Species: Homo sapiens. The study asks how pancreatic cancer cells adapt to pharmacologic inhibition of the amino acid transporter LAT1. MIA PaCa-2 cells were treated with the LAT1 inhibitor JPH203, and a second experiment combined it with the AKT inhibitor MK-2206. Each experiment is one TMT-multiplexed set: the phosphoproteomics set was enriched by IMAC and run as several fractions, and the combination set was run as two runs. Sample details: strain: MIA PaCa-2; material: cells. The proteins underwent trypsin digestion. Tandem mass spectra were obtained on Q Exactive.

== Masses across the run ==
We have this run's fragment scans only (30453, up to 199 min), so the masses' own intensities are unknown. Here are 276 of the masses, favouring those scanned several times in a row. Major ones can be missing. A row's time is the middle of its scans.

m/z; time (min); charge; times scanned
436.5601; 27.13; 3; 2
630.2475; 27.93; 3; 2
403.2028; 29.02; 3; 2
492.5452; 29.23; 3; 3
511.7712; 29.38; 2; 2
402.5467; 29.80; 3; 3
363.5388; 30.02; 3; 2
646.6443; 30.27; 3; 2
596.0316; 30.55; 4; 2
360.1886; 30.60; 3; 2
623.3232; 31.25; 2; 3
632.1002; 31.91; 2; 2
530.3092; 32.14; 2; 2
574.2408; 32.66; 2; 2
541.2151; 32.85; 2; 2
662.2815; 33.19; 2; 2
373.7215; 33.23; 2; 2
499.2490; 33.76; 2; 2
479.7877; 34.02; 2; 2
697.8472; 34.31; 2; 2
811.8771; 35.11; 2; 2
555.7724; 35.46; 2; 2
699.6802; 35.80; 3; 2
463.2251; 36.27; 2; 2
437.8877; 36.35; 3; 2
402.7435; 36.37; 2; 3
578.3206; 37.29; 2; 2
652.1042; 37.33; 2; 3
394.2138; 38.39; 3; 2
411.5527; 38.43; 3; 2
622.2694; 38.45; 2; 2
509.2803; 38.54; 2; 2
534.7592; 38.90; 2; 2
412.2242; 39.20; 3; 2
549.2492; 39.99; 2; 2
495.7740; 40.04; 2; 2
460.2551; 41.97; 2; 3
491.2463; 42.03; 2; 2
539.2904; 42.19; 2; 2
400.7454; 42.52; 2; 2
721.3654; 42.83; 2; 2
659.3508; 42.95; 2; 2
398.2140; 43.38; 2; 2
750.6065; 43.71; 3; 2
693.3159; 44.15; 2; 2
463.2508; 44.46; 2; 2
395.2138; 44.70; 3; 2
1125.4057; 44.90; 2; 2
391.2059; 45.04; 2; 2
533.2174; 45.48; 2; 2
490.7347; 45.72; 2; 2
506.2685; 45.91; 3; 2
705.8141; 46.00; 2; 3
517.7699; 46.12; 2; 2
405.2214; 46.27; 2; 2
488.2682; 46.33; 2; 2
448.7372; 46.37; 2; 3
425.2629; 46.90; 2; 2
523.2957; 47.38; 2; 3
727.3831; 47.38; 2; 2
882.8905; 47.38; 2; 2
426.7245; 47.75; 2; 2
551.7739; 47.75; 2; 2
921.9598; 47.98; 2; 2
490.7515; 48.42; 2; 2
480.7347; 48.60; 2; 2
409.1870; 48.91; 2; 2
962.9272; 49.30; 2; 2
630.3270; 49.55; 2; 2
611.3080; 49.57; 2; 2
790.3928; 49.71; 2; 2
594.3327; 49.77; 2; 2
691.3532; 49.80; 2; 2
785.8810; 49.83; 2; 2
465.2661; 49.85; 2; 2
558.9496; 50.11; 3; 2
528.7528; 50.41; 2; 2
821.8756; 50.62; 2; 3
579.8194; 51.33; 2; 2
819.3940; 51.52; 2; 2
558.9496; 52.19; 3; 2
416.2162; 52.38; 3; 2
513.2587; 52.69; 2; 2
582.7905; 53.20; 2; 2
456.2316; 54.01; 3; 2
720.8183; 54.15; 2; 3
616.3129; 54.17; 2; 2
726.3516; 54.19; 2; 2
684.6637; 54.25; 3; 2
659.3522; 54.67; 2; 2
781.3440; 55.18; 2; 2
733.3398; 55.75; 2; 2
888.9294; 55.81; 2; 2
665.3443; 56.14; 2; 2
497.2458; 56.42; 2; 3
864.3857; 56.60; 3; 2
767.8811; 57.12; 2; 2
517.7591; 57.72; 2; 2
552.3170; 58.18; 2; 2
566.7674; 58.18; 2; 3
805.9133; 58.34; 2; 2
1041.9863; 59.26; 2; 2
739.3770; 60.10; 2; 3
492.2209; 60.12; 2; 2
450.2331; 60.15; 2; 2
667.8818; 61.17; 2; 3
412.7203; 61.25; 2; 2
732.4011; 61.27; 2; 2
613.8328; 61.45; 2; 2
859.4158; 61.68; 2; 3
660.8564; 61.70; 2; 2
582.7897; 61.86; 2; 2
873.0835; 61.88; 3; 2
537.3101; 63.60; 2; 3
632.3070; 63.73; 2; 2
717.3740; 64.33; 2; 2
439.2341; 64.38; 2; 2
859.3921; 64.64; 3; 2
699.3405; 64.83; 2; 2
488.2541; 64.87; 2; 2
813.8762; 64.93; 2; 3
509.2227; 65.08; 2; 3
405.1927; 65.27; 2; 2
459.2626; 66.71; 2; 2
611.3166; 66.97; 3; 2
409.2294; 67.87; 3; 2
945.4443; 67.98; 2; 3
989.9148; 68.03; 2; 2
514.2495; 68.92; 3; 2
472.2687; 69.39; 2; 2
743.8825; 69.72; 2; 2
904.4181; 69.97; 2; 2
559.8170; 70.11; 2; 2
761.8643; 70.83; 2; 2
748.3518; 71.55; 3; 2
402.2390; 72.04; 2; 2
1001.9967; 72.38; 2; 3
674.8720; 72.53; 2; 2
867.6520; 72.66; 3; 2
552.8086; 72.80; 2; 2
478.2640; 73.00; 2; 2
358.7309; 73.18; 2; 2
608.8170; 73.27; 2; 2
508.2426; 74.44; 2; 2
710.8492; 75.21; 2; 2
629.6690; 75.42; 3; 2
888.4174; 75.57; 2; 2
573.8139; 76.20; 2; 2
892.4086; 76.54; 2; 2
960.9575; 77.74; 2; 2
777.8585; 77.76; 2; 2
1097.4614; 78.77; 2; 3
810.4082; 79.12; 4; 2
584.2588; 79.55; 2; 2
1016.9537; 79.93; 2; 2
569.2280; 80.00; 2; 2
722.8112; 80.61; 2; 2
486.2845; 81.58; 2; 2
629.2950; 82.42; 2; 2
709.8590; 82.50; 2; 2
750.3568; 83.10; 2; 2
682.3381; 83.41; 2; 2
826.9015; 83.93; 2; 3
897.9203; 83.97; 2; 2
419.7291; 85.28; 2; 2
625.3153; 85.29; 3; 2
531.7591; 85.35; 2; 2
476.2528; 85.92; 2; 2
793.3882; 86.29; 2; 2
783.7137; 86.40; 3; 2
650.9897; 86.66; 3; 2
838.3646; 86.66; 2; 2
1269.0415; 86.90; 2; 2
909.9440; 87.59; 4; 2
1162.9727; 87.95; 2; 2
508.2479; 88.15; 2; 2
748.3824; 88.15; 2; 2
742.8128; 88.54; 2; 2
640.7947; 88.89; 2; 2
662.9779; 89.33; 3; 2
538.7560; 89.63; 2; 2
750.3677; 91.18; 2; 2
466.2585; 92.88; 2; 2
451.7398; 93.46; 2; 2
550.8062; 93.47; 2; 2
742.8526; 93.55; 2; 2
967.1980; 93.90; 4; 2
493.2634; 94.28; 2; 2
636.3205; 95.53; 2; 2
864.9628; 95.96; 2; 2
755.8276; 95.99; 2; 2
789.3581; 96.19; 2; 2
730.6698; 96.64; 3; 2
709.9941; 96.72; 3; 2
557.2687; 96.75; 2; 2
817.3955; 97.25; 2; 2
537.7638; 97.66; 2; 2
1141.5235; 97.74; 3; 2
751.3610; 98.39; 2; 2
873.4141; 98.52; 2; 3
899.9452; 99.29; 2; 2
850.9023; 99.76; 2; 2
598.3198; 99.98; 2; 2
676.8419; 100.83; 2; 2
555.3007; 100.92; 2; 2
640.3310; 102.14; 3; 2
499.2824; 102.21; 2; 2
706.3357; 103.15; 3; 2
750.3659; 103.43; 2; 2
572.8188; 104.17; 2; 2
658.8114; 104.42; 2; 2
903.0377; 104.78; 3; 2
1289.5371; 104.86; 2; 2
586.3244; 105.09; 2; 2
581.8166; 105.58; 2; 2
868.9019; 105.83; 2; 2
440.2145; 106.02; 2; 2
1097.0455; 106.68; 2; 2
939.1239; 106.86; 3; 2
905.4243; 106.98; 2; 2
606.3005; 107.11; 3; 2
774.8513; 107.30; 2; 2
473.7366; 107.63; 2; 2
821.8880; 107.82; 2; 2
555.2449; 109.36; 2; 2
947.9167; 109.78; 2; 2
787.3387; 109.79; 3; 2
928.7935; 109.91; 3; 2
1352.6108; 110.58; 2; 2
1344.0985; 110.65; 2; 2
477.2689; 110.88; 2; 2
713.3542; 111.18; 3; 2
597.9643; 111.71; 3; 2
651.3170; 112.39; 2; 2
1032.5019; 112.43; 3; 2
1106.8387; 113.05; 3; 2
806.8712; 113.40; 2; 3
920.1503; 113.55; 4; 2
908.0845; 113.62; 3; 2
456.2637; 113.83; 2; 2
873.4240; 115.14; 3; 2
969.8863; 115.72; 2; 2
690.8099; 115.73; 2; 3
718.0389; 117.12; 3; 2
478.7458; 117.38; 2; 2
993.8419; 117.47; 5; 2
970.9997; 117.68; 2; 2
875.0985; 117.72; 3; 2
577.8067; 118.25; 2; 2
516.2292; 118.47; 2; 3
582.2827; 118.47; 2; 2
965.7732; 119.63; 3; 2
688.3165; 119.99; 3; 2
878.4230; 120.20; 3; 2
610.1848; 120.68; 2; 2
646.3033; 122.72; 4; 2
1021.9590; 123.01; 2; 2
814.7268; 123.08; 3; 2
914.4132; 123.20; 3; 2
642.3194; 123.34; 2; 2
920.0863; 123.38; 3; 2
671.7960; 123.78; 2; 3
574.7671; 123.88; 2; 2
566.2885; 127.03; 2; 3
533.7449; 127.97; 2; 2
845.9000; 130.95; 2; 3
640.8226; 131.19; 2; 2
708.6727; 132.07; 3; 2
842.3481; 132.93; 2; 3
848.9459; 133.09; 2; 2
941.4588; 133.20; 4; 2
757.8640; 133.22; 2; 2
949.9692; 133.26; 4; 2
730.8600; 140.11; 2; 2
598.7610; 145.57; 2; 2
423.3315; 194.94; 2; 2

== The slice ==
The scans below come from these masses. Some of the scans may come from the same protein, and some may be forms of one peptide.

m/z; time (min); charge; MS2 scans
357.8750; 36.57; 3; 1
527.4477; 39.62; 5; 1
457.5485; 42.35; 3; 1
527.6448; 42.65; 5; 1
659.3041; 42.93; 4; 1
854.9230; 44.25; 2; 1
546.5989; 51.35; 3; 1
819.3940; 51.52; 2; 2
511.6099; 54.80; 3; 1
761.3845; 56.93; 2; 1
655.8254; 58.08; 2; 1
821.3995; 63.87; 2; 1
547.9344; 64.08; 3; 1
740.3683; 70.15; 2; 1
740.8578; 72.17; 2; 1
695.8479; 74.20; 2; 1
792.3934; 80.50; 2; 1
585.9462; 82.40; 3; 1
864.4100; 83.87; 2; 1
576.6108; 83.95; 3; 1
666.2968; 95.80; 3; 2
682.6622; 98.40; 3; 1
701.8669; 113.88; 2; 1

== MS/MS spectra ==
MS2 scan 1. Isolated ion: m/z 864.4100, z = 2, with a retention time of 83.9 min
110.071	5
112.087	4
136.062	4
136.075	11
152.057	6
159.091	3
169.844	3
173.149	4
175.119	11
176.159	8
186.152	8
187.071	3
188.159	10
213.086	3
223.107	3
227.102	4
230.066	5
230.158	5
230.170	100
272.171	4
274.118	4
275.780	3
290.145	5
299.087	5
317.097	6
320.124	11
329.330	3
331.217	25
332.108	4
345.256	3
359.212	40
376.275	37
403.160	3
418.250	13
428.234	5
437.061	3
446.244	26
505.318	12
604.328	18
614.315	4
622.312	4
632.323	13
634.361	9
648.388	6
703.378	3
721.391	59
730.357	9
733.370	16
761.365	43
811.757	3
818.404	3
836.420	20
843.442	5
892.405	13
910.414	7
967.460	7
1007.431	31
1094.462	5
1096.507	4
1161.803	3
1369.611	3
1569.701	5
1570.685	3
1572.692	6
Putative peptide: [TMT6plex]-ESWEMN[Deamidated]SEEK[TMT6plex] [very strong, 99%]
Source protein: Peptidyl-prolyl cis-trans isomerase FKBP4 (FKBP4, Q02790)
Peaks accounted for:
Imm-W	159.091
tag ion	230.170
int SW	274.118
a1	331.217
int N[Deamidated]SE	332.108
b1	359.212
y1	376.275
int SWE	403.160
a2	418.250
b2-18	428.234
b2	446.244
y2	505.318
a3	604.328
b3-18	614.315
b3	632.323
y3	634.361
y4-18	703.378
y4	721.391
a4	733.370
b4	761.365
y5-18	818.404
y5	836.420
b5	892.405
y6	967.460
b6	1007.431
b7	1094.462
y7	1096.507
y9	1369.611

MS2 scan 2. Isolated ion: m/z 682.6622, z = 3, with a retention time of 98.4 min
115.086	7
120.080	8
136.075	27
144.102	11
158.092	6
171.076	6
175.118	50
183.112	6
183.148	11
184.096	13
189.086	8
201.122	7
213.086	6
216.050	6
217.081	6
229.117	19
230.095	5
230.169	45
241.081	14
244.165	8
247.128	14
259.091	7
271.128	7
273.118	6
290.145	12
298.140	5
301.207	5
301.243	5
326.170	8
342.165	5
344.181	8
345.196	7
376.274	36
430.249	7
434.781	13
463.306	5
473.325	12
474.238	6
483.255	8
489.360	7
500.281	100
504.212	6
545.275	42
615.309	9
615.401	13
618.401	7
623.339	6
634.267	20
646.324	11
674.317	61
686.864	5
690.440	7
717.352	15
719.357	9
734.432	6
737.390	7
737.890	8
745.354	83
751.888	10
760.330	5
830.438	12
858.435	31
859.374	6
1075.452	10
Putative peptide: [TMT6plex]-AEDEALLSEEDDPIDR [very strong, 99%]
Source protein: Neurogenic locus notch homolog protein 2 (NOTCH2, Q04721)
Peaks accounted for:
y1-17	158.092
y1	175.118
int LS-18	183.112
int SE-28	189.086
int LS	201.122
int DP	213.086
int SE	217.081
int ID	229.117
tag ion	230.169
int EE-18	241.081
int EE	259.091
y2-17	273.118
y2	290.145
b1	301.207
int DPI	326.170
b2	430.249
y4-17	483.255
y4	500.281
b3	545.275
y5	615.309
a4	646.324
b4	674.317
b5	745.354
a6	830.438
b6	858.435
y7	859.374
y9	1075.452

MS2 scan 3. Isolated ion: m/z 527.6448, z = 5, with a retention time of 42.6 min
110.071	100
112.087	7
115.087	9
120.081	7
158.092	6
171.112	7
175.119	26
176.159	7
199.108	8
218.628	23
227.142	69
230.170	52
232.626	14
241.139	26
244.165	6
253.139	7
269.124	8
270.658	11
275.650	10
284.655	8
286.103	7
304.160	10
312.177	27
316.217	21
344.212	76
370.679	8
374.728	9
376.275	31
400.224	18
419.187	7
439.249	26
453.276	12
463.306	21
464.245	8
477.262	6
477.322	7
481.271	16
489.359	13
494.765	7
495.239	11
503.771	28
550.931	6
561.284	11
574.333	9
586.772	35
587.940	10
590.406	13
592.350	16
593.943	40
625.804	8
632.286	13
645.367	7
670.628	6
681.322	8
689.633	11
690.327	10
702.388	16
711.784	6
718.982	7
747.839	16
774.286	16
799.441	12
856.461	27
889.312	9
Putative peptide: [TMT6plex]-NHSGN[Deamidated]DERDEEDEERESK[TMT6plex] [strong, 90%]
Source protein: PHD finger protein 6 (PHF6, Q8IWS0)
Peaks accounted for:
Imm-H	110.071
Imm-R-17	112.087
tag ion	230.170
b2-17(2+)	232.626
b2(2+)	241.139
b3-18(2+)	275.650
b3(2+)	284.655
b4-18(2+)	304.160
a1	316.217
b1	344.212
b5(2+)	370.679
y4(2+)	374.728
y1	376.275
b9(3+)	419.187
y5(2+)	439.249
a2	453.276
y2	463.306
b2-17	464.245
b2	481.271
y6-18(2+)	494.765
y6(2+)	503.771
y11(3+)	550.931
y7(2+)	561.284
y3-18	574.333
y3	592.350
y12(3+)	593.943
y8(2+)	625.804
y13(3+)	632.286
y14(3+)	670.628
y9-18(2+)	681.322
y15(3+)	689.633
y9(2+)	690.327
y10(2+)	747.839

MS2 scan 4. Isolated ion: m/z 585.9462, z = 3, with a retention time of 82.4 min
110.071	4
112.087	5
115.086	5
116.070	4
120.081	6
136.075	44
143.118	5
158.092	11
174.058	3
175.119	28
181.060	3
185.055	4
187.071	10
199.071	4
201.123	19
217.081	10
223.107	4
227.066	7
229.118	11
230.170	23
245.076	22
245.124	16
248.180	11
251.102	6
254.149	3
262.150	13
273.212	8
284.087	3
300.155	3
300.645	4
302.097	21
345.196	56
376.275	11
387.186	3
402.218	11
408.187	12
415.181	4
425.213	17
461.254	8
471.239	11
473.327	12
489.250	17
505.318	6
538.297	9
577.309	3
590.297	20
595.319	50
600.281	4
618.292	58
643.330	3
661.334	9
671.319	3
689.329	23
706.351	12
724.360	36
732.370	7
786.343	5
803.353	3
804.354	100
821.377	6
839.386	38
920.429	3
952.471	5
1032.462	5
Putative peptide: [TMT6plex]-N[Deamidated]GSEADIDEGLYSR [very strong, 99%]
Source protein: Ubiquitin-like modifier-activating enzyme 1 (UBA1, P22314)
Peaks accounted for:
Imm-R-17	112.087
Imm-Y	136.075
y1-17	158.092
y1	175.119
int AD	187.071
int SE-18	199.071
int DI-28	201.123
int SE	217.081
int YS-28	223.107
int DE-18	227.066
int DI	229.118
tag ion	230.170
int DE	245.076
y2-17	245.124
int YS	251.102
y2	262.150
int DEG-18	284.087
int ADI	300.155
int DEG	302.097
b1	345.196
b2	402.218
y3-17	408.187
int ADID	415.181
y3	425.213
a3	461.254
b3-18	471.239
b3	489.250
y4	538.297
y5-18	577.309
a4	590.297
y5	595.319
b4-18	600.281
b4	618.292
a5	661.334
b5-18	671.319
b5	689.329
y6-18	706.351
y6	724.360
b6-18	786.343
b6	804.354
y7-18	821.377
y7	839.386
y8	952.471
b8	1032.462

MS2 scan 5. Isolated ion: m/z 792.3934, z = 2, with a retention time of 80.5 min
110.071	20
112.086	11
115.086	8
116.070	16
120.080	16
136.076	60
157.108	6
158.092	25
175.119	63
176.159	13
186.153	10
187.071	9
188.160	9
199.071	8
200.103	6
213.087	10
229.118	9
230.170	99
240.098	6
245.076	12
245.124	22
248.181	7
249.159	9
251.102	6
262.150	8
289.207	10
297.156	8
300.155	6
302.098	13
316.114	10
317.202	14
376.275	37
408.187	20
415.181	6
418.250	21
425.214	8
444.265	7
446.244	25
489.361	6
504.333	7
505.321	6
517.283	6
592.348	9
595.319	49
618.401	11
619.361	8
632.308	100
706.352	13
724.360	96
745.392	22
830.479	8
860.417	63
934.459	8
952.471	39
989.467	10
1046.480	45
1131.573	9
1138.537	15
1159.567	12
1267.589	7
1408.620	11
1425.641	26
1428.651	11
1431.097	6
Against scan 4, this peptide measures about 172.04 Da lighter. Shared peaks include that scan's y1, y2, y3, y5, y6 and y8. Shifted by that mass: scan 4's b3 to 317.202 (b1 here), b4 to 446.244 (b2 here), b5 to 517.283 (b3 here), b6 to 632.308 (b4 here), b8 to 860.417 (b6 here).
Putative peptide: [TMT6plex]-SEADIDEGLYSR [very strong, 99%]
Source protein: Ubiquitin-like modifier-activating enzyme 1 (UBA1, P22314)
Peaks accounted for:
Imm-R-17	112.086
Imm-Y	136.076
y1-18	157.108
y1-17	158.092
y1	175.119
int AD	187.071
int DI	229.118
tag ion	230.170
int DE	245.076
y2-17	245.124
int YS	251.102
y2	262.150
a1	289.207
int ADI	300.155
int DEG	302.098
int EAD	316.114
b1	317.202
y3-17	408.187
int ADID	415.181
a2	418.250
y3	425.214
b2	446.244
b3	517.283
y5	595.319
b4	632.308
y6-18	706.352
y6	724.360
b5	745.392
b6	860.417
y8-18	934.459
y8	952.471
b7	989.467
b8	1046.480
a9	1131.573
y10	1138.537
b9	1159.567
y11	1267.589

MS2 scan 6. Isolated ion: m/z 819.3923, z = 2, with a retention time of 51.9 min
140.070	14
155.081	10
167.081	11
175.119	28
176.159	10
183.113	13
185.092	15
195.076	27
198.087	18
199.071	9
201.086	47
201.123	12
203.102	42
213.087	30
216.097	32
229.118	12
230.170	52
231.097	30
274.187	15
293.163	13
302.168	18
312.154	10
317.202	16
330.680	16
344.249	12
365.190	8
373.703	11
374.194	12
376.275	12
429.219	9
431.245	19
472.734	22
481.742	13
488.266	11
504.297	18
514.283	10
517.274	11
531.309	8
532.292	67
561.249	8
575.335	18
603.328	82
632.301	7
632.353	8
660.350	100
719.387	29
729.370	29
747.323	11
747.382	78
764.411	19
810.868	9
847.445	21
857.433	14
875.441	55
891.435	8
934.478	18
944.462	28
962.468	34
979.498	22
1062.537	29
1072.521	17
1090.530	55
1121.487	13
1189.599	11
Putative peptide: [TMT6plex]-SNTAGSQSQVETEA [very strong, 99%]
Source protein: Peptidyl-prolyl cis-trans isomerase FKBP4 (FKBP4, Q02790)
Peaks accounted for:
int NT-18	198.087
y2-18	201.086
int VE-28	201.123
int ET-28	203.102
int ET-18	213.087
int NT	216.097
int VE	229.118
tag ion	230.170
int ET	231.097
b1	317.202
b2	431.245
a3	504.297
b3-18	514.283
b3	532.292
a4	575.335
b4	603.328
a5	632.353
b5	660.350
a6	719.387
b6-18	729.370
b6	747.382
a7	847.445
b7-18	857.433
b7	875.441
a8	934.478
b8-18	944.462
b8	962.468
a9	1062.537
b9-18	1072.521
b9	1090.530
b10	1189.599

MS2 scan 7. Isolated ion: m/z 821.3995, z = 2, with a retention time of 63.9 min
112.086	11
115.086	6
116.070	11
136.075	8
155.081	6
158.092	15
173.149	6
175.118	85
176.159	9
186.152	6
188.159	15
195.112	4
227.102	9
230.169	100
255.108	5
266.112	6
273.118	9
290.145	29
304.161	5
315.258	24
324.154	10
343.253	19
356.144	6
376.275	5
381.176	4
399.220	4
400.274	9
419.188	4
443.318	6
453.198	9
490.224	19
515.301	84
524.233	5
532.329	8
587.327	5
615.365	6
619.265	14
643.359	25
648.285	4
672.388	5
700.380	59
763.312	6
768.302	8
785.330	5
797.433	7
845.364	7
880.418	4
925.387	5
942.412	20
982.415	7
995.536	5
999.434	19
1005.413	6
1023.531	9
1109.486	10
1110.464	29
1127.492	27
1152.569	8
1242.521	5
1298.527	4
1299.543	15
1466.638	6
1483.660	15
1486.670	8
Putative peptide: [TMT6plex]-LGDQGPPEEAEDR [very strong, 99%]
Source protein: Podocalyxin (PODXL, O00592)
Peaks accounted for:
Imm-R-17	112.086
int GP	155.081
y1-17	158.092
y1	175.118
int PP	195.112
int PE	227.102
tag ion	230.169
y2-17	273.118
y2	290.145
a1	315.258
int PPE	324.154
b1	343.253
int PEE	356.144
int GPPE	381.176
b2	400.274
y3	419.188
int PPEE	453.198
y4	490.224
b3	515.301
int PPEEA	524.233
a4	615.365
y5	619.265
b4	643.359
a5	672.388
b5	700.380
b6	797.433
y7	845.364
y8-17	925.387
y8	942.412
y9-17	982.415
a8	995.536
y9	999.434
b8	1023.531
y10-18	1109.486
y10-17	1110.464
y10	1127.492
b9	1152.569
y11	1242.521
y12	1299.543

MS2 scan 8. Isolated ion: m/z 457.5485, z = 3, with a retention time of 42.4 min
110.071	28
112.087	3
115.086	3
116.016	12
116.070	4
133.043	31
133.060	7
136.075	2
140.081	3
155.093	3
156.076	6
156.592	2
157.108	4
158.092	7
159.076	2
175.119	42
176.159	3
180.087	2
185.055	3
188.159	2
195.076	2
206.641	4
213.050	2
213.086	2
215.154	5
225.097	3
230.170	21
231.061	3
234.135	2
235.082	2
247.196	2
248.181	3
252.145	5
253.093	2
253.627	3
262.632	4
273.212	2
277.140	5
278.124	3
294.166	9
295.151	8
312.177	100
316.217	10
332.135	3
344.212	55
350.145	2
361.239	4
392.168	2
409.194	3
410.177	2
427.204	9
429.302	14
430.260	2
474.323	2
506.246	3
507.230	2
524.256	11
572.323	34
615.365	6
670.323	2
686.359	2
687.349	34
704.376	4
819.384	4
Putative peptide: [TMT6plex]-NIDDC[Carbamidomethyl]PN[Deamidated]HR [very strong, 99%]
Source protein: Neurogenic locus notch homolog protein 2 (NOTCH2, Q04721)
Peaks accounted for:
Imm-H	110.071
Imm-R-17	112.087
Imm-C(cam)	133.043
y2(2+)	156.592
y1-18	157.108
y1-17	158.092
y1	175.119
int PN[Deamidated]	213.086
int N[Deamidated]H-28	225.097
tag ion	230.170
int DD	231.061
int N[Deamidated]H	253.093
y4(2+)	262.632
y2-18	294.166
y2-17	295.151
y2	312.177
a1	316.217
b1	344.212
int PN[Deamidated]H	350.145
y3-18	409.194
y3-17	410.177
y3	427.204
a2	429.302
y4-18	506.246
y4-17	507.230
y4	524.256
b3	572.323
b4-17	670.323
b4	687.349

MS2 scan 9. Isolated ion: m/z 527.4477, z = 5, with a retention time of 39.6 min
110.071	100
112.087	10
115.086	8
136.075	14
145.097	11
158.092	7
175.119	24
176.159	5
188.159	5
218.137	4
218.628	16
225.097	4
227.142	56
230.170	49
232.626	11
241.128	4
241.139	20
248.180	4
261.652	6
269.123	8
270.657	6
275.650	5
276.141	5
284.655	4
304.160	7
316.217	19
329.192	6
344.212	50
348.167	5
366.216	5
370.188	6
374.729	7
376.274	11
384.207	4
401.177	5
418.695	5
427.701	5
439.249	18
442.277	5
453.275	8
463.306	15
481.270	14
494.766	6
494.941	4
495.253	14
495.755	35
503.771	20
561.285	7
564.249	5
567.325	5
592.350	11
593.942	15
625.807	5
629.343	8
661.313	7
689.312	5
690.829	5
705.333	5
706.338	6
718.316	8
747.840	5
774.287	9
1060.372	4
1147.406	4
Compared with scan 3, this peptide measures about 0.99 Da lighter. The peaks in common include that scan's y3, y4(2+), y5(2+), y6(2+), y7(2+), y8(2+), y10(2+) and y12(3+). Shifted by that mass, divided by the ion's charge: scan 3's b5(2+) to 370.188, y15(3+) to 689.312.
Putative peptide: [TMT6plex]-NHSGNDERDEEDEERESK[TMT6plex] [very strong, 99%]
Source protein: PHD finger protein 6 (PHF6, Q8IWS0)
Peaks accounted for:
Imm-H	110.071
Imm-R-17	112.087
int HS	225.097
tag ion	230.170
b2-17(2+)	232.626
b2(2+)	241.139
b3-18(2+)	275.650
b3-17(2+)	276.141
b3(2+)	284.655
b4-18(2+)	304.160
a1	316.217
b1	344.212
y4-17(2+)	366.216
b5(2+)	370.188
y4(2+)	374.729
y1	376.274
int DER	401.177
b6-18(2+)	418.695
b6(2+)	427.701
y5(2+)	439.249
a2	453.275
y2	463.306
b2	481.270
y6-18(2+)	494.766
y6-17(2+)	495.253
y6(2+)	503.771
y7(2+)	561.285
y3	592.350
y12(3+)	593.942
y8(2+)	625.807
y15(3+)	689.312
y16(3+)	718.316
y10(2+)	747.840

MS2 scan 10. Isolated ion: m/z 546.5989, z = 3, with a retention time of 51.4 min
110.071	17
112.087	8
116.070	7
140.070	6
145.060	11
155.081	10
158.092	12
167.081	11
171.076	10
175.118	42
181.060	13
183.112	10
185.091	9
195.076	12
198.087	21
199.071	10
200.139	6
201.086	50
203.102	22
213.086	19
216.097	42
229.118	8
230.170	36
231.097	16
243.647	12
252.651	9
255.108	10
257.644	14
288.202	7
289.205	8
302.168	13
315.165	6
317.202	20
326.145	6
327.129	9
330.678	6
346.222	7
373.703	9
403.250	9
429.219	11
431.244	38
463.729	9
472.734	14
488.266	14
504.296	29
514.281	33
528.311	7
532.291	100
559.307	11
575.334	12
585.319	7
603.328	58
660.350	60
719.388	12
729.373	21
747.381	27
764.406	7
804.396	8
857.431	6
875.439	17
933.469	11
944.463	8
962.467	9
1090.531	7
The same neutral mass as scan 6, in a different charge state. Recurring here: scan 6's b2, b3, b4, b5, b6, b7, b8 and b9.
Putative peptide: [TMT6plex]-SNTAGSQSQVETEA [very strong, 99%]
Source protein: Peptidyl-prolyl cis-trans isomerase FKBP4 (FKBP4, Q02790)
Peaks accounted for:
int GS	145.060
int NT-18	198.087
y2-18	201.086
int ET-28	203.102
int ET-18	213.086
int NT	216.097
int VE	229.118
tag ion	230.170
int ET	231.097
a1	289.205
int SQV	315.165
b1	317.202
a2	403.250
b2	431.244
a3	504.296
b3-18	514.281
b3	532.291
a4	575.334
b4-18	585.319
b4	603.328
b5	660.350
a6	719.388
b6-18	729.373
b6	747.381
b7-18	857.431
b7	875.439
b8-18	944.463
b8	962.467
b9	1090.531

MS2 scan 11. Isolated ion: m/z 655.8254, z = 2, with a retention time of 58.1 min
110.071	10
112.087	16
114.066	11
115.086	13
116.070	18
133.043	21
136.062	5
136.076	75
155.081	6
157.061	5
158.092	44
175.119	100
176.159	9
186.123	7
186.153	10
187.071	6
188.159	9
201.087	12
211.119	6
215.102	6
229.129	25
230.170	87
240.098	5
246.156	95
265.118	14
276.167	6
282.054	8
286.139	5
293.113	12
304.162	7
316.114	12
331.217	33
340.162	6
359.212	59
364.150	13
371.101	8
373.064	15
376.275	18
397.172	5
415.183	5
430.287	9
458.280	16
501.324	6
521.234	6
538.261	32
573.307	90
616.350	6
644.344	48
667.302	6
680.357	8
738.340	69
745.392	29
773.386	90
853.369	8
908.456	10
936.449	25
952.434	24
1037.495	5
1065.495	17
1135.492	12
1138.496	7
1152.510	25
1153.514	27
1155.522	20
Putative peptide: [TMT6plex]-EVDAEYEAR [very strong, 99%]
Source protein: ADP-ribosylation factor GTPase-activating protein 2 (ARFGAP2, Q8N6H7)
Peaks accounted for:
Imm-R-17	112.087
Imm-Y	136.076
y1-17	158.092
y1	175.119
int DA	187.071
int AE	201.087
int VD	215.102
y2-17	229.129
tag ion	230.170
y2	246.156
int EY-28	265.118
int VDA	286.139
int EY	293.113
int DAE	316.114
a1	331.217
b1	359.212
int AEY	364.150
int VDAE	415.183
a2	430.287
b2	458.280
y4-17	521.234
y4	538.261
b3	573.307
a4	616.350
b4	644.344
y5	667.302
y6	738.340
a5	745.392
b5	773.386
y7	853.369
a6	908.456
b6	936.449
y8	952.434
a7	1037.495
b7	1065.495

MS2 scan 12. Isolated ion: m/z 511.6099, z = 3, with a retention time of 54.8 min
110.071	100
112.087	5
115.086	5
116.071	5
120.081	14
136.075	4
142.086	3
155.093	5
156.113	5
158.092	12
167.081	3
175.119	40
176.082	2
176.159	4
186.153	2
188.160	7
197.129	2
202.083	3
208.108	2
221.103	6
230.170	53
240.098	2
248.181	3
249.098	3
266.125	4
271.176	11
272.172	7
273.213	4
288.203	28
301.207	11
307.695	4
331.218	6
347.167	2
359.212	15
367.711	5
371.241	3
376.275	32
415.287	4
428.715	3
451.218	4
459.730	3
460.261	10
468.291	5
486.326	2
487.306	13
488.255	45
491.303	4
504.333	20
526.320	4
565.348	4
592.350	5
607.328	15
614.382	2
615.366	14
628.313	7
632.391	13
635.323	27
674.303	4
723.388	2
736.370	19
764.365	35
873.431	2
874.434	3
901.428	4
Putative peptide: [TMT6plex]-EEFEHQQK[TMT6plex] [very strong, 99%]
Source protein: Heat shock cognate 71 kDa protein (HSPA8, P11142)
Peaks accounted for:
Imm-H	110.071
Imm-F	120.081
tag ion	230.170
int HQ	266.125
a1	331.218
b1	359.212
y1	376.275
b5(2+)	451.218
a2	460.261
y2-18	486.326
y2-17	487.306
b2	488.255
y2	504.333
a3	607.328
y3-18	614.382
y3-17	615.366
y3	632.391
b3	635.323
a4	736.370
b4	764.365
a5	873.431
a5 isotope	874.434
b5	901.428

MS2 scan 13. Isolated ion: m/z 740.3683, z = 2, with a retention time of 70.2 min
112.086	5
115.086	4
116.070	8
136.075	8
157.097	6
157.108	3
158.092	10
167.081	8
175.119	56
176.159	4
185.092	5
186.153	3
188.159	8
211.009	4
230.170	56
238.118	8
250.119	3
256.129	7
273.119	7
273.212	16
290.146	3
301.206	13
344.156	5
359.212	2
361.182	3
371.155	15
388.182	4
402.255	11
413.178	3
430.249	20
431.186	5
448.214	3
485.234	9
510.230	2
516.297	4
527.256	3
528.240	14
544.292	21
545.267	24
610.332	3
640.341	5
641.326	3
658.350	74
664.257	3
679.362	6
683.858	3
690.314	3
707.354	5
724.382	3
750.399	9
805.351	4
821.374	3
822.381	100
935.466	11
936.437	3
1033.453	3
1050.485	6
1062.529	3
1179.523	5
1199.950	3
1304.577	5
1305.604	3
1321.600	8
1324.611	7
Putative peptide: [TMT6plex]-AENYDIPSADR [very strong, 99%]
Source protein: Ubiquitin-like modifier-activating enzyme 1 (UBA1, P22314)
Peaks accounted for:
Imm-R-17	112.086
Imm-Y	136.075
int PS-28	157.097
y1-18	157.108
y1-17	158.092
int PS-18	167.081
y1	175.119
int PS	185.092
tag ion	230.170
int PSA-18	238.118
int PSA	256.129
y2-17	273.119
a1	273.212
y2	290.146
b1	301.206
y3-17	344.156
y3	361.182
int PSAD	371.155
a2	402.255
b2	430.249
y4-17	431.186
y4	448.214
a3	516.297
y5-17	528.240
b3	544.292
y5	545.267
y6-18	640.341
y6-17	641.326
y6	658.350
a4	679.362
b4	707.354
b5-17	805.351
b5	822.381
b6	935.466
y8	936.437
y9-17	1033.453
y9	1050.485
y10	1179.523
b10	1305.604

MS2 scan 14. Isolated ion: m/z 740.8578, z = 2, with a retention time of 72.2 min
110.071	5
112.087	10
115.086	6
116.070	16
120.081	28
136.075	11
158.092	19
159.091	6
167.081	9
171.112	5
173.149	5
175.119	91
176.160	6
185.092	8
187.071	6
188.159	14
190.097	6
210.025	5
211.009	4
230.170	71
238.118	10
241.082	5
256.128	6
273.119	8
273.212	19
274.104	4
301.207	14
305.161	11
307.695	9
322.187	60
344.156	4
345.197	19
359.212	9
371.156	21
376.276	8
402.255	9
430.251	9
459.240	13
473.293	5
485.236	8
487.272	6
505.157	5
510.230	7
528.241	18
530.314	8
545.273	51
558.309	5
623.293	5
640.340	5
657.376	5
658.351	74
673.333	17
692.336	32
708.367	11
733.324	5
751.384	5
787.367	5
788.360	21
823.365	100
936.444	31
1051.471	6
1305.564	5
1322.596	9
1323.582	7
Relative to scan 13, this peptide measures about 0.98 Da heavier. Recurring here: that scan's b1, b2, y1 and y6. Moved by the same mass: that scan's b3 to 545.273, b5 to 823.365, b6 to 936.444, y9 to 1051.471.
Putative peptide: [TMT6plex]-AEN[Deamidated]YDIPSADR [strong, 95%]
Source protein: Ubiquitin-like modifier-activating enzyme 1 (UBA1, P22314)
Peaks accounted for:
Imm-R-17	112.087
Imm-Y	136.075
y1-17	158.092
int PS-18	167.081
y1	175.119
int PS	185.092
int AD	187.071
tag ion	230.170
int PSA-18	238.118
int PSA	256.128
y2-17	273.119
a1	273.212
int SAD	274.104
b1	301.207
y3-17	344.156
int PSAD	371.156
a2	402.255
b2	430.251
b3-17	528.241
b3	545.273
y6-18	640.340
y6	658.351
b5	823.365
b6	936.444
y9	1051.471

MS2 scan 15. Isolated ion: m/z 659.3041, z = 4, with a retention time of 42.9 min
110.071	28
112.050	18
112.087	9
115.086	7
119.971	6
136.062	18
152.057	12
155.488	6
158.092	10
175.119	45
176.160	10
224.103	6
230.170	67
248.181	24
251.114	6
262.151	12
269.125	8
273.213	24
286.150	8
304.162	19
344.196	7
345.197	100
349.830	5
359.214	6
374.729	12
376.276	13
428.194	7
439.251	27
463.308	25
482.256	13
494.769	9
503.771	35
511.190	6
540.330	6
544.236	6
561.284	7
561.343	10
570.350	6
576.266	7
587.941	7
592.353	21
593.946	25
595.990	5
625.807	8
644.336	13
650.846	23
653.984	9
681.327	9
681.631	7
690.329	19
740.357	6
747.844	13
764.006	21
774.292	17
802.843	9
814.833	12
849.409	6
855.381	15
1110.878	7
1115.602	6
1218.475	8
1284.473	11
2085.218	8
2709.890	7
Same neutral mass as scan 3, in a different charge state and at about the same time. A modification may sit on another residue here, which would move the fragments between the two sites. Recurring here: scan 3's y4(2+), y5(2+), y6(2+), y7(2+), y8(2+), y9(2+), y10(2+) and y12(3+).
Putative peptide: [TMT6plex]-N[Deamidated]HSGNDERDEEDEERESK[TMT6plex] [very strong, 99%]
Source protein: PHD finger protein 6 (PHF6, Q8IWS0)
Peaks accounted for:
Imm-H	110.071
Imm-R-17	112.087
tag ion	230.170
int ER	286.150
b1	345.197
y4(2+)	374.729
y1	376.276
b6(2+)	428.194
y5(2+)	439.251
y2	463.308
b2	482.256
y6-18(2+)	494.769
y6(2+)	503.771
int EERE	544.236
y7(2+)	561.284
y3	592.353
y12(3+)	593.946
y8(2+)	625.807
y9-18(2+)	681.327
y9(2+)	690.329
b5	740.357
y10(2+)	747.844
y17(3+)	764.006
b12(2+)	814.833
b6	855.381

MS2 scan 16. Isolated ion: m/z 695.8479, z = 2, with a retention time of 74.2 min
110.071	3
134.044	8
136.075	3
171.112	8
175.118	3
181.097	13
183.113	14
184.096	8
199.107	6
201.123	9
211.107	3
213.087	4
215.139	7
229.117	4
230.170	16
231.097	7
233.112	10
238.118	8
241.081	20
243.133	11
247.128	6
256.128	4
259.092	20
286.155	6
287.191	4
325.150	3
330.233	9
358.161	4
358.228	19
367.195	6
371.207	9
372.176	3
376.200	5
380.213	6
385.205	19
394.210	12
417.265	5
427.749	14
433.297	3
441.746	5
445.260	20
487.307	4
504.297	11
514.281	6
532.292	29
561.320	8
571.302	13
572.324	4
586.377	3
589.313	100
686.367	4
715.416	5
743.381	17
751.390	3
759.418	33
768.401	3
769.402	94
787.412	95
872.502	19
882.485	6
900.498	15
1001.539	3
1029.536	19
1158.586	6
Putative peptide: [TMT6plex]-GASSGPTIEEVD [very strong, 99%]
Source protein: Heat shock cognate 71 kDa protein (HSPA8, P11142)
Peaks accounted for:
y1	134.044
int PT-28	171.112
int PT-18	181.097
int PT	199.107
int EV-28	201.123
int EV-18	211.107
int TI	215.139
int EV	229.117
tag ion	230.170
int EE-28	231.097
y2	233.112
int GPT-18	238.118
int EE-18	241.081
int IE	243.133
int GPT	256.128
int EE	259.092
b1	287.191
a2	330.233
int EEV	358.161
b2	358.228
int IEE	372.176
a3	417.265
b3	445.260
a4	504.297
b4-18	514.281
b4	532.292
a5	561.320
b5-18	571.302
b5	589.313
b6	686.367
a7	759.418
b7-18	769.402
b7	787.412
a8	872.502
b8-18	882.485
b8	900.498
a9	1001.539
b9	1029.536
b10	1158.586

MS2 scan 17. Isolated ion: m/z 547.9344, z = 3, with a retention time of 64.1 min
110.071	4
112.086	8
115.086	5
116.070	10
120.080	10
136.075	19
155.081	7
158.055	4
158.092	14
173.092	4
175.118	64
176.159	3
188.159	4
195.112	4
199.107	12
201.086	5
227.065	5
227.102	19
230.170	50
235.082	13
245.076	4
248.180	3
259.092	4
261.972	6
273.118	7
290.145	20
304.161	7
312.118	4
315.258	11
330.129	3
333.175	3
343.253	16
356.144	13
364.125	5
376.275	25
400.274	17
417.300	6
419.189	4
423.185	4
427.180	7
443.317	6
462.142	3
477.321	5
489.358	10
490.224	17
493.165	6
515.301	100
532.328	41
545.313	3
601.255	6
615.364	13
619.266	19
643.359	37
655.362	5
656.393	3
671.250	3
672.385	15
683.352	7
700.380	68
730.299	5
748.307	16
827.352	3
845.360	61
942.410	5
The same neutral mass as scan 7, in a different charge state and at about the same time. Shared peaks include scan 7's b5, y1, y2, y3, y4, y5, y7 and y8.
Putative peptide: [TMT6plex]-LGDQGPPEEAEDR [very strong, 99%]
Source protein: Podocalyxin (PODXL, O00592)
Peaks accounted for:
Imm-R-17	112.086
int GP	155.081
y1-17	158.092
int EA-28	173.092
y1	175.118
int PP	195.112
int PE-28	199.107
int EA	201.086
int ED-18	227.065
int PE	227.102
tag ion	230.170
int ED	245.076
int EE	259.092
y2-17	273.118
y2	290.145
int EEA-18	312.118
a1	315.258
int EEA	330.129
b1	343.253
int PEE	356.144
b2	400.274
y3	419.189
y7(2+)	423.185
int PEEA	427.180
y4	490.224
b3	515.301
y5-18	601.255
a4	615.364
y5	619.266
b4	643.359
int PEEAED	671.250
a5	672.385
b5-17	683.352
b5	700.380
y6-18	730.299
y6	748.307
y7-18	827.352
y7	845.360
y8	942.410

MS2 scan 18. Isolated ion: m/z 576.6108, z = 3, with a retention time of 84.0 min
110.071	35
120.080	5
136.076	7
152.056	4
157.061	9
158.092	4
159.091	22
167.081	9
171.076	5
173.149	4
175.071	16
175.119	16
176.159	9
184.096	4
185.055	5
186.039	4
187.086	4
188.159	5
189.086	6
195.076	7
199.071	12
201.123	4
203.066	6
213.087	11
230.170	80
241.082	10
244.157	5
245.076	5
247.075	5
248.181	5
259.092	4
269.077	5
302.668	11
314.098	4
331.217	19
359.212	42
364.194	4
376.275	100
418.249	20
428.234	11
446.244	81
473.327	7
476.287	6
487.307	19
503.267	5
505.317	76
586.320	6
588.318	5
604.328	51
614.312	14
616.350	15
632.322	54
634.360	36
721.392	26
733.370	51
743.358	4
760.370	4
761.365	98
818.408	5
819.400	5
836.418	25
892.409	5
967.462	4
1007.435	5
Same neutral mass as scan 1, at another charge and at about the same time. Shared peaks include that scan's b5, b6, y1, y2, y3, y4, y5 and y6.
Putative peptide: [TMT6plex]-ESWEMN[Deamidated]SEEK[TMT6plex] [very strong, 99%]
Source protein: Peptidyl-prolyl cis-trans isomerase FKBP4 (FKBP4, Q02790)
Peaks accounted for:
Imm-W	159.091
int N[Deamidated]S-28	175.071
int N[Deamidated]S-18	185.055
int N[Deamidated]S	203.066
tag ion	230.170
int EE-18	241.082
y2-18(2+)	244.157
int MN[Deamidated]	247.075
int EE	259.092
a1	331.217
b1	359.212
y1	376.275
a2	418.249
b2-18	428.234
b2	446.244
y2-18	487.307
y2	505.317
a3	604.328
b3-18	614.312
y3-18	616.350
b3	632.322
y3	634.360
y4	721.392
a4	733.370
b4-18	743.358
b4	761.365
y5-18	818.408
y5-17	819.400
y5	836.418
b5	892.409
y6	967.462
b6	1007.435

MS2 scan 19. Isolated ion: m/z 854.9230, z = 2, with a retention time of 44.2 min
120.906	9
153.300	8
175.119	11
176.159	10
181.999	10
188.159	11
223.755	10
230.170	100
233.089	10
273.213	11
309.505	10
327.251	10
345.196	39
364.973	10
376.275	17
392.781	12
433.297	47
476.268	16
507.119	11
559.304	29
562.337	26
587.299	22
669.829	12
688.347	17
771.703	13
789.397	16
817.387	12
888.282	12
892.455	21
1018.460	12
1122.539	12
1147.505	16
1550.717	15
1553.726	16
Putative peptide: [TMT6plex]-DGGQTESNEEGK[TMT6plex] [very strong, 99%]
Source protein: Ubiquitin-associated protein 2-like (UBAP2L, Q14157)
Peaks accounted for:
tag ion	230.170
b1	345.196
y1	376.275
y2	433.297
a4	559.304
y3	562.337
b4	587.299
b5	688.347
a6	789.397
b6	817.387
y6	892.455
b8	1018.460
y8	1122.539
b9	1147.505

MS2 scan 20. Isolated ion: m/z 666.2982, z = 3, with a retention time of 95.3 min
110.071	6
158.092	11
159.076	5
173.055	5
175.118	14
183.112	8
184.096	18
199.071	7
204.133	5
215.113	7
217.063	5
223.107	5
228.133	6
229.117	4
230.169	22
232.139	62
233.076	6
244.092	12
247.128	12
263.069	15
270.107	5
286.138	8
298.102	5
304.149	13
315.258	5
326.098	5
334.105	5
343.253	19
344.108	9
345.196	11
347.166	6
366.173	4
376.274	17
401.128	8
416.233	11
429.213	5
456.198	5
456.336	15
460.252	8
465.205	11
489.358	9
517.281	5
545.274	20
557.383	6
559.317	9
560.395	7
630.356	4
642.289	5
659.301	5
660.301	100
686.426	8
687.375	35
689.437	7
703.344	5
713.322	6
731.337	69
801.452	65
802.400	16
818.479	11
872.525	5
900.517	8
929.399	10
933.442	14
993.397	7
Putative peptide: [TMT6plex]-DAEDAM[Oxidation]DAMDGAVLDGR [very strong, 98%]
Source protein: Serine/arginine-rich splicing factor 2 (SRSF2, Q01130)
Peaks accounted for:
y1-17	158.092
int DG	173.055
y1	175.118
y2-17	215.113
int GAV	228.133
int LD	229.117
tag ion	230.169
y2	232.139
int DGA	244.092
int M[Oxidation]D	263.069
int LDG	286.138
int DAM[Oxidation]	334.105
b1	345.196
y3	347.166
b2	416.233
y4	460.252
a3	517.281
b3	545.274
y5	559.317
y6	630.356
b4-18	642.289
b4	660.301
y7	687.375
a5	703.344
b5-18	713.322
b5	731.337
y8	802.400
b7-64	929.399
y9	933.442
b7	993.397

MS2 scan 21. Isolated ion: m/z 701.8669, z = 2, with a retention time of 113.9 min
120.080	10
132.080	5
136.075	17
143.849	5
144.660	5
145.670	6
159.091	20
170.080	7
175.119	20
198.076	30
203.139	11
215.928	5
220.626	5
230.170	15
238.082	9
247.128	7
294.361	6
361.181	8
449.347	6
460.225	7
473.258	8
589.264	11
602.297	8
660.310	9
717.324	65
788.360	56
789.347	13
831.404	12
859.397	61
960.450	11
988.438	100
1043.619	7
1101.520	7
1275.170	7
Putative peptide: [TMT6plex]-NEEDAAELVAL [very strong, 99%]
Source protein: Ubiquitin-like modifier-activating enzyme 1 (UBA1, P22314)
Peaks accounted for:
y2	203.139
tag ion	230.170
b2	473.258
b3	602.297
b4	717.324
b5	788.360
a6	831.404
b6	859.397
a7	960.450
b7	988.438
b8	1101.520

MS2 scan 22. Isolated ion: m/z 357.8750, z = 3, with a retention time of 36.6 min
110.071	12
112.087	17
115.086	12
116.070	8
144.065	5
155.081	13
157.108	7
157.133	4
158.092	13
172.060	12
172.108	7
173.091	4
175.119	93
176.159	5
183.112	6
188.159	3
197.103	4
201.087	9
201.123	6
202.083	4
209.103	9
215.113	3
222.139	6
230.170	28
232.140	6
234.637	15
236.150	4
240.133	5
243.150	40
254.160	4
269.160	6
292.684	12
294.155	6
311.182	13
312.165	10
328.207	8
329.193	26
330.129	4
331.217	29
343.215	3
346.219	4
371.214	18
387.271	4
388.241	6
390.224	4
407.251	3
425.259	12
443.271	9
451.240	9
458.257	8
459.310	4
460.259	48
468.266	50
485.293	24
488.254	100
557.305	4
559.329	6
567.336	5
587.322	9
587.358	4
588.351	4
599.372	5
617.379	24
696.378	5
Putative peptide: [TMT6plex]-EEVPGRR [very strong, 99%]
Source protein: V-type proton ATPase subunit B, kidney isoform (ATP6V1B1, P15313) (or a close relative)
Peaks accounted for:
Imm-R-17	112.087
int PG	155.081
y1-18	157.108
y1-17	158.092
y1	175.119
tag ion	230.170
y4-17(2+)	234.637
y4(2+)	243.150
y5(2+)	292.684
int PGR	311.182
y2	331.217
y3-17	371.214
y3	388.241
a2	460.259
y4-17	468.266
y4	485.293
b2	488.254
a3	559.329
y5-17	567.336
b3	587.322
y6-17	696.378

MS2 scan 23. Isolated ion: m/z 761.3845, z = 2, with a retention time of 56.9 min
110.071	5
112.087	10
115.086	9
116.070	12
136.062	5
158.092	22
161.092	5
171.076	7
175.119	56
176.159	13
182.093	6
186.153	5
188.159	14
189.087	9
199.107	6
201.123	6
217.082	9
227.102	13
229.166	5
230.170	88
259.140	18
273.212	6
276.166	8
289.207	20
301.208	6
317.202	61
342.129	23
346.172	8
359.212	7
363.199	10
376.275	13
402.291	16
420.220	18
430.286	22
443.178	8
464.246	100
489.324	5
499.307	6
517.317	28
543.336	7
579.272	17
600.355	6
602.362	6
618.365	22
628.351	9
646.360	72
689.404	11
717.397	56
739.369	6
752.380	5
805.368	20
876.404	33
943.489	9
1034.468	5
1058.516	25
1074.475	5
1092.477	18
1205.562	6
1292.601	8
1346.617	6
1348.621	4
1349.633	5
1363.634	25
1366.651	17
Putative peptide: [TMT6plex]-SLSEAPEDTSTR [very strong, 99%]
Source protein: Eukaryotic translation initiation factor 2D (EIF2D, P41214)
Peaks accounted for:
Imm-R-17	112.087
y1-17	158.092
int TS-28	161.092
int TS-18	171.076
y1	175.119
int TS	189.087
int PE-28	199.107
int LS	201.123
int SE	217.082
int PE	227.102
tag ion	230.170
y2-17	259.140
y2	276.166
a1	289.207
b1	317.202
int PED	342.129
y3-17	346.172
y3	363.199
a2	402.291
b2	430.286
int PEDT	443.178
y4	464.246
a3	489.324
b3-18	499.307
b3	517.317
y5	579.272
a4	618.365
b4-18	628.351
b4	646.360
a5	689.404
b5	717.397
parent-18(2+)	752.380
y7	805.368
y8	876.404
b7	943.489
b8	1058.516
y10-18	1074.475
y10	1092.477
y11	1205.562

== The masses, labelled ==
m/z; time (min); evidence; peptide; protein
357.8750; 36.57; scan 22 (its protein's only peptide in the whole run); [TMT6plex]-EEVPGRR; ATP6V1B1 (or a close relative) (rests on one peptide)
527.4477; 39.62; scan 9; [TMT6plex]-NHSGNDERDEEDEERESK[TMT6plex]; PHF6
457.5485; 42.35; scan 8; [TMT6plex]-NIDDC[Carbamidomethyl]PN[Deamidated]HR; NOTCH2
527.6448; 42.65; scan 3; [TMT6plex]-NHSGN[Deamidated]DERDEEDEERESK[TMT6plex]; PHF6
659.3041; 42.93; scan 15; [TMT6plex]-N[Deamidated]HSGNDERDEEDEERESK[TMT6plex]; PHF6
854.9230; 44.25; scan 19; [TMT6plex]-DGGQTESNEEGK[TMT6plex]; UBAP2L
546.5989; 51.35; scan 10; [TMT6plex]-SNTAGSQSQVETEA; FKBP4
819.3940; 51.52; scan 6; [TMT6plex]-SNTAGSQSQVETEA; FKBP4
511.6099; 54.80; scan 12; [TMT6plex]-EEFEHQQK[TMT6plex]; HSPA8
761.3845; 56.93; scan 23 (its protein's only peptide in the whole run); [TMT6plex]-SLSEAPEDTSTR; EIF2D (rests on one peptide)
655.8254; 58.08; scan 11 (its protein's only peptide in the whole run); [TMT6plex]-EVDAEYEAR; ARFGAP2 (rests on one peptide)
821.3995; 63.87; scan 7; [TMT6plex]-LGDQGPPEEAEDR; PODXL
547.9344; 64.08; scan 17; [TMT6plex]-LGDQGPPEEAEDR; PODXL
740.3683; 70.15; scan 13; [TMT6plex]-AENYDIPSADR; UBA1
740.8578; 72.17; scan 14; [TMT6plex]-AEN[Deamidated]YDIPSADR; UBA1
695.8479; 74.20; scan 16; [TMT6plex]-GASSGPTIEEVD; HSPA8
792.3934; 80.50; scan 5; [TMT6plex]-SEADIDEGLYSR; UBA1
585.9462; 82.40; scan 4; [TMT6plex]-N[Deamidated]GSEADIDEGLYSR; UBA1
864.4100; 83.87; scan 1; [TMT6plex]-ESWEMN[Deamidated]SEEK[TMT6plex]; FKBP4
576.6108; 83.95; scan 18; [TMT6plex]-ESWEMN[Deamidated]SEEK[TMT6plex]; FKBP4
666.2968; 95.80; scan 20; [TMT6plex]-DAEDAM[Oxidation]DAMDGAVLDGR; SRSF2
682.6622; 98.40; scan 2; [TMT6plex]-AEDEALLSEEDDPIDR; NOTCH2
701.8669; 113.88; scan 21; [TMT6plex]-NEEDAAELVAL; UBA1

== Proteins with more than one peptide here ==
- Scans 1, 6, 10 and 18: 2 peptides of Peptidyl-prolyl cis-trans isomerase FKBP4 (FKBP4, Q02790). These scans cover residues 257-266 and 446-459 of its 459 residues.
- Scans 2 and 8: 2 peptides of Neurogenic locus notch homolog protein 2 (NOTCH2, Q04721). These scans cover residues 260-268 and 1771-1786 of its 2471 residues.
- Scans 4, 5, 13, 14 and 21: 4 peptides of Ubiquitin-like modifier-activating enzyme 1 (UBA1, P22314). These scans cover residues 44-57, 351-361 and 870-880 of its 1058 residues.
- Scans 12 and 16: 2 peptides of Heat shock cognate 71 kDa protein (HSPA8, P11142). These scans cover residues 590-597 and 635-646 of its 646 residues.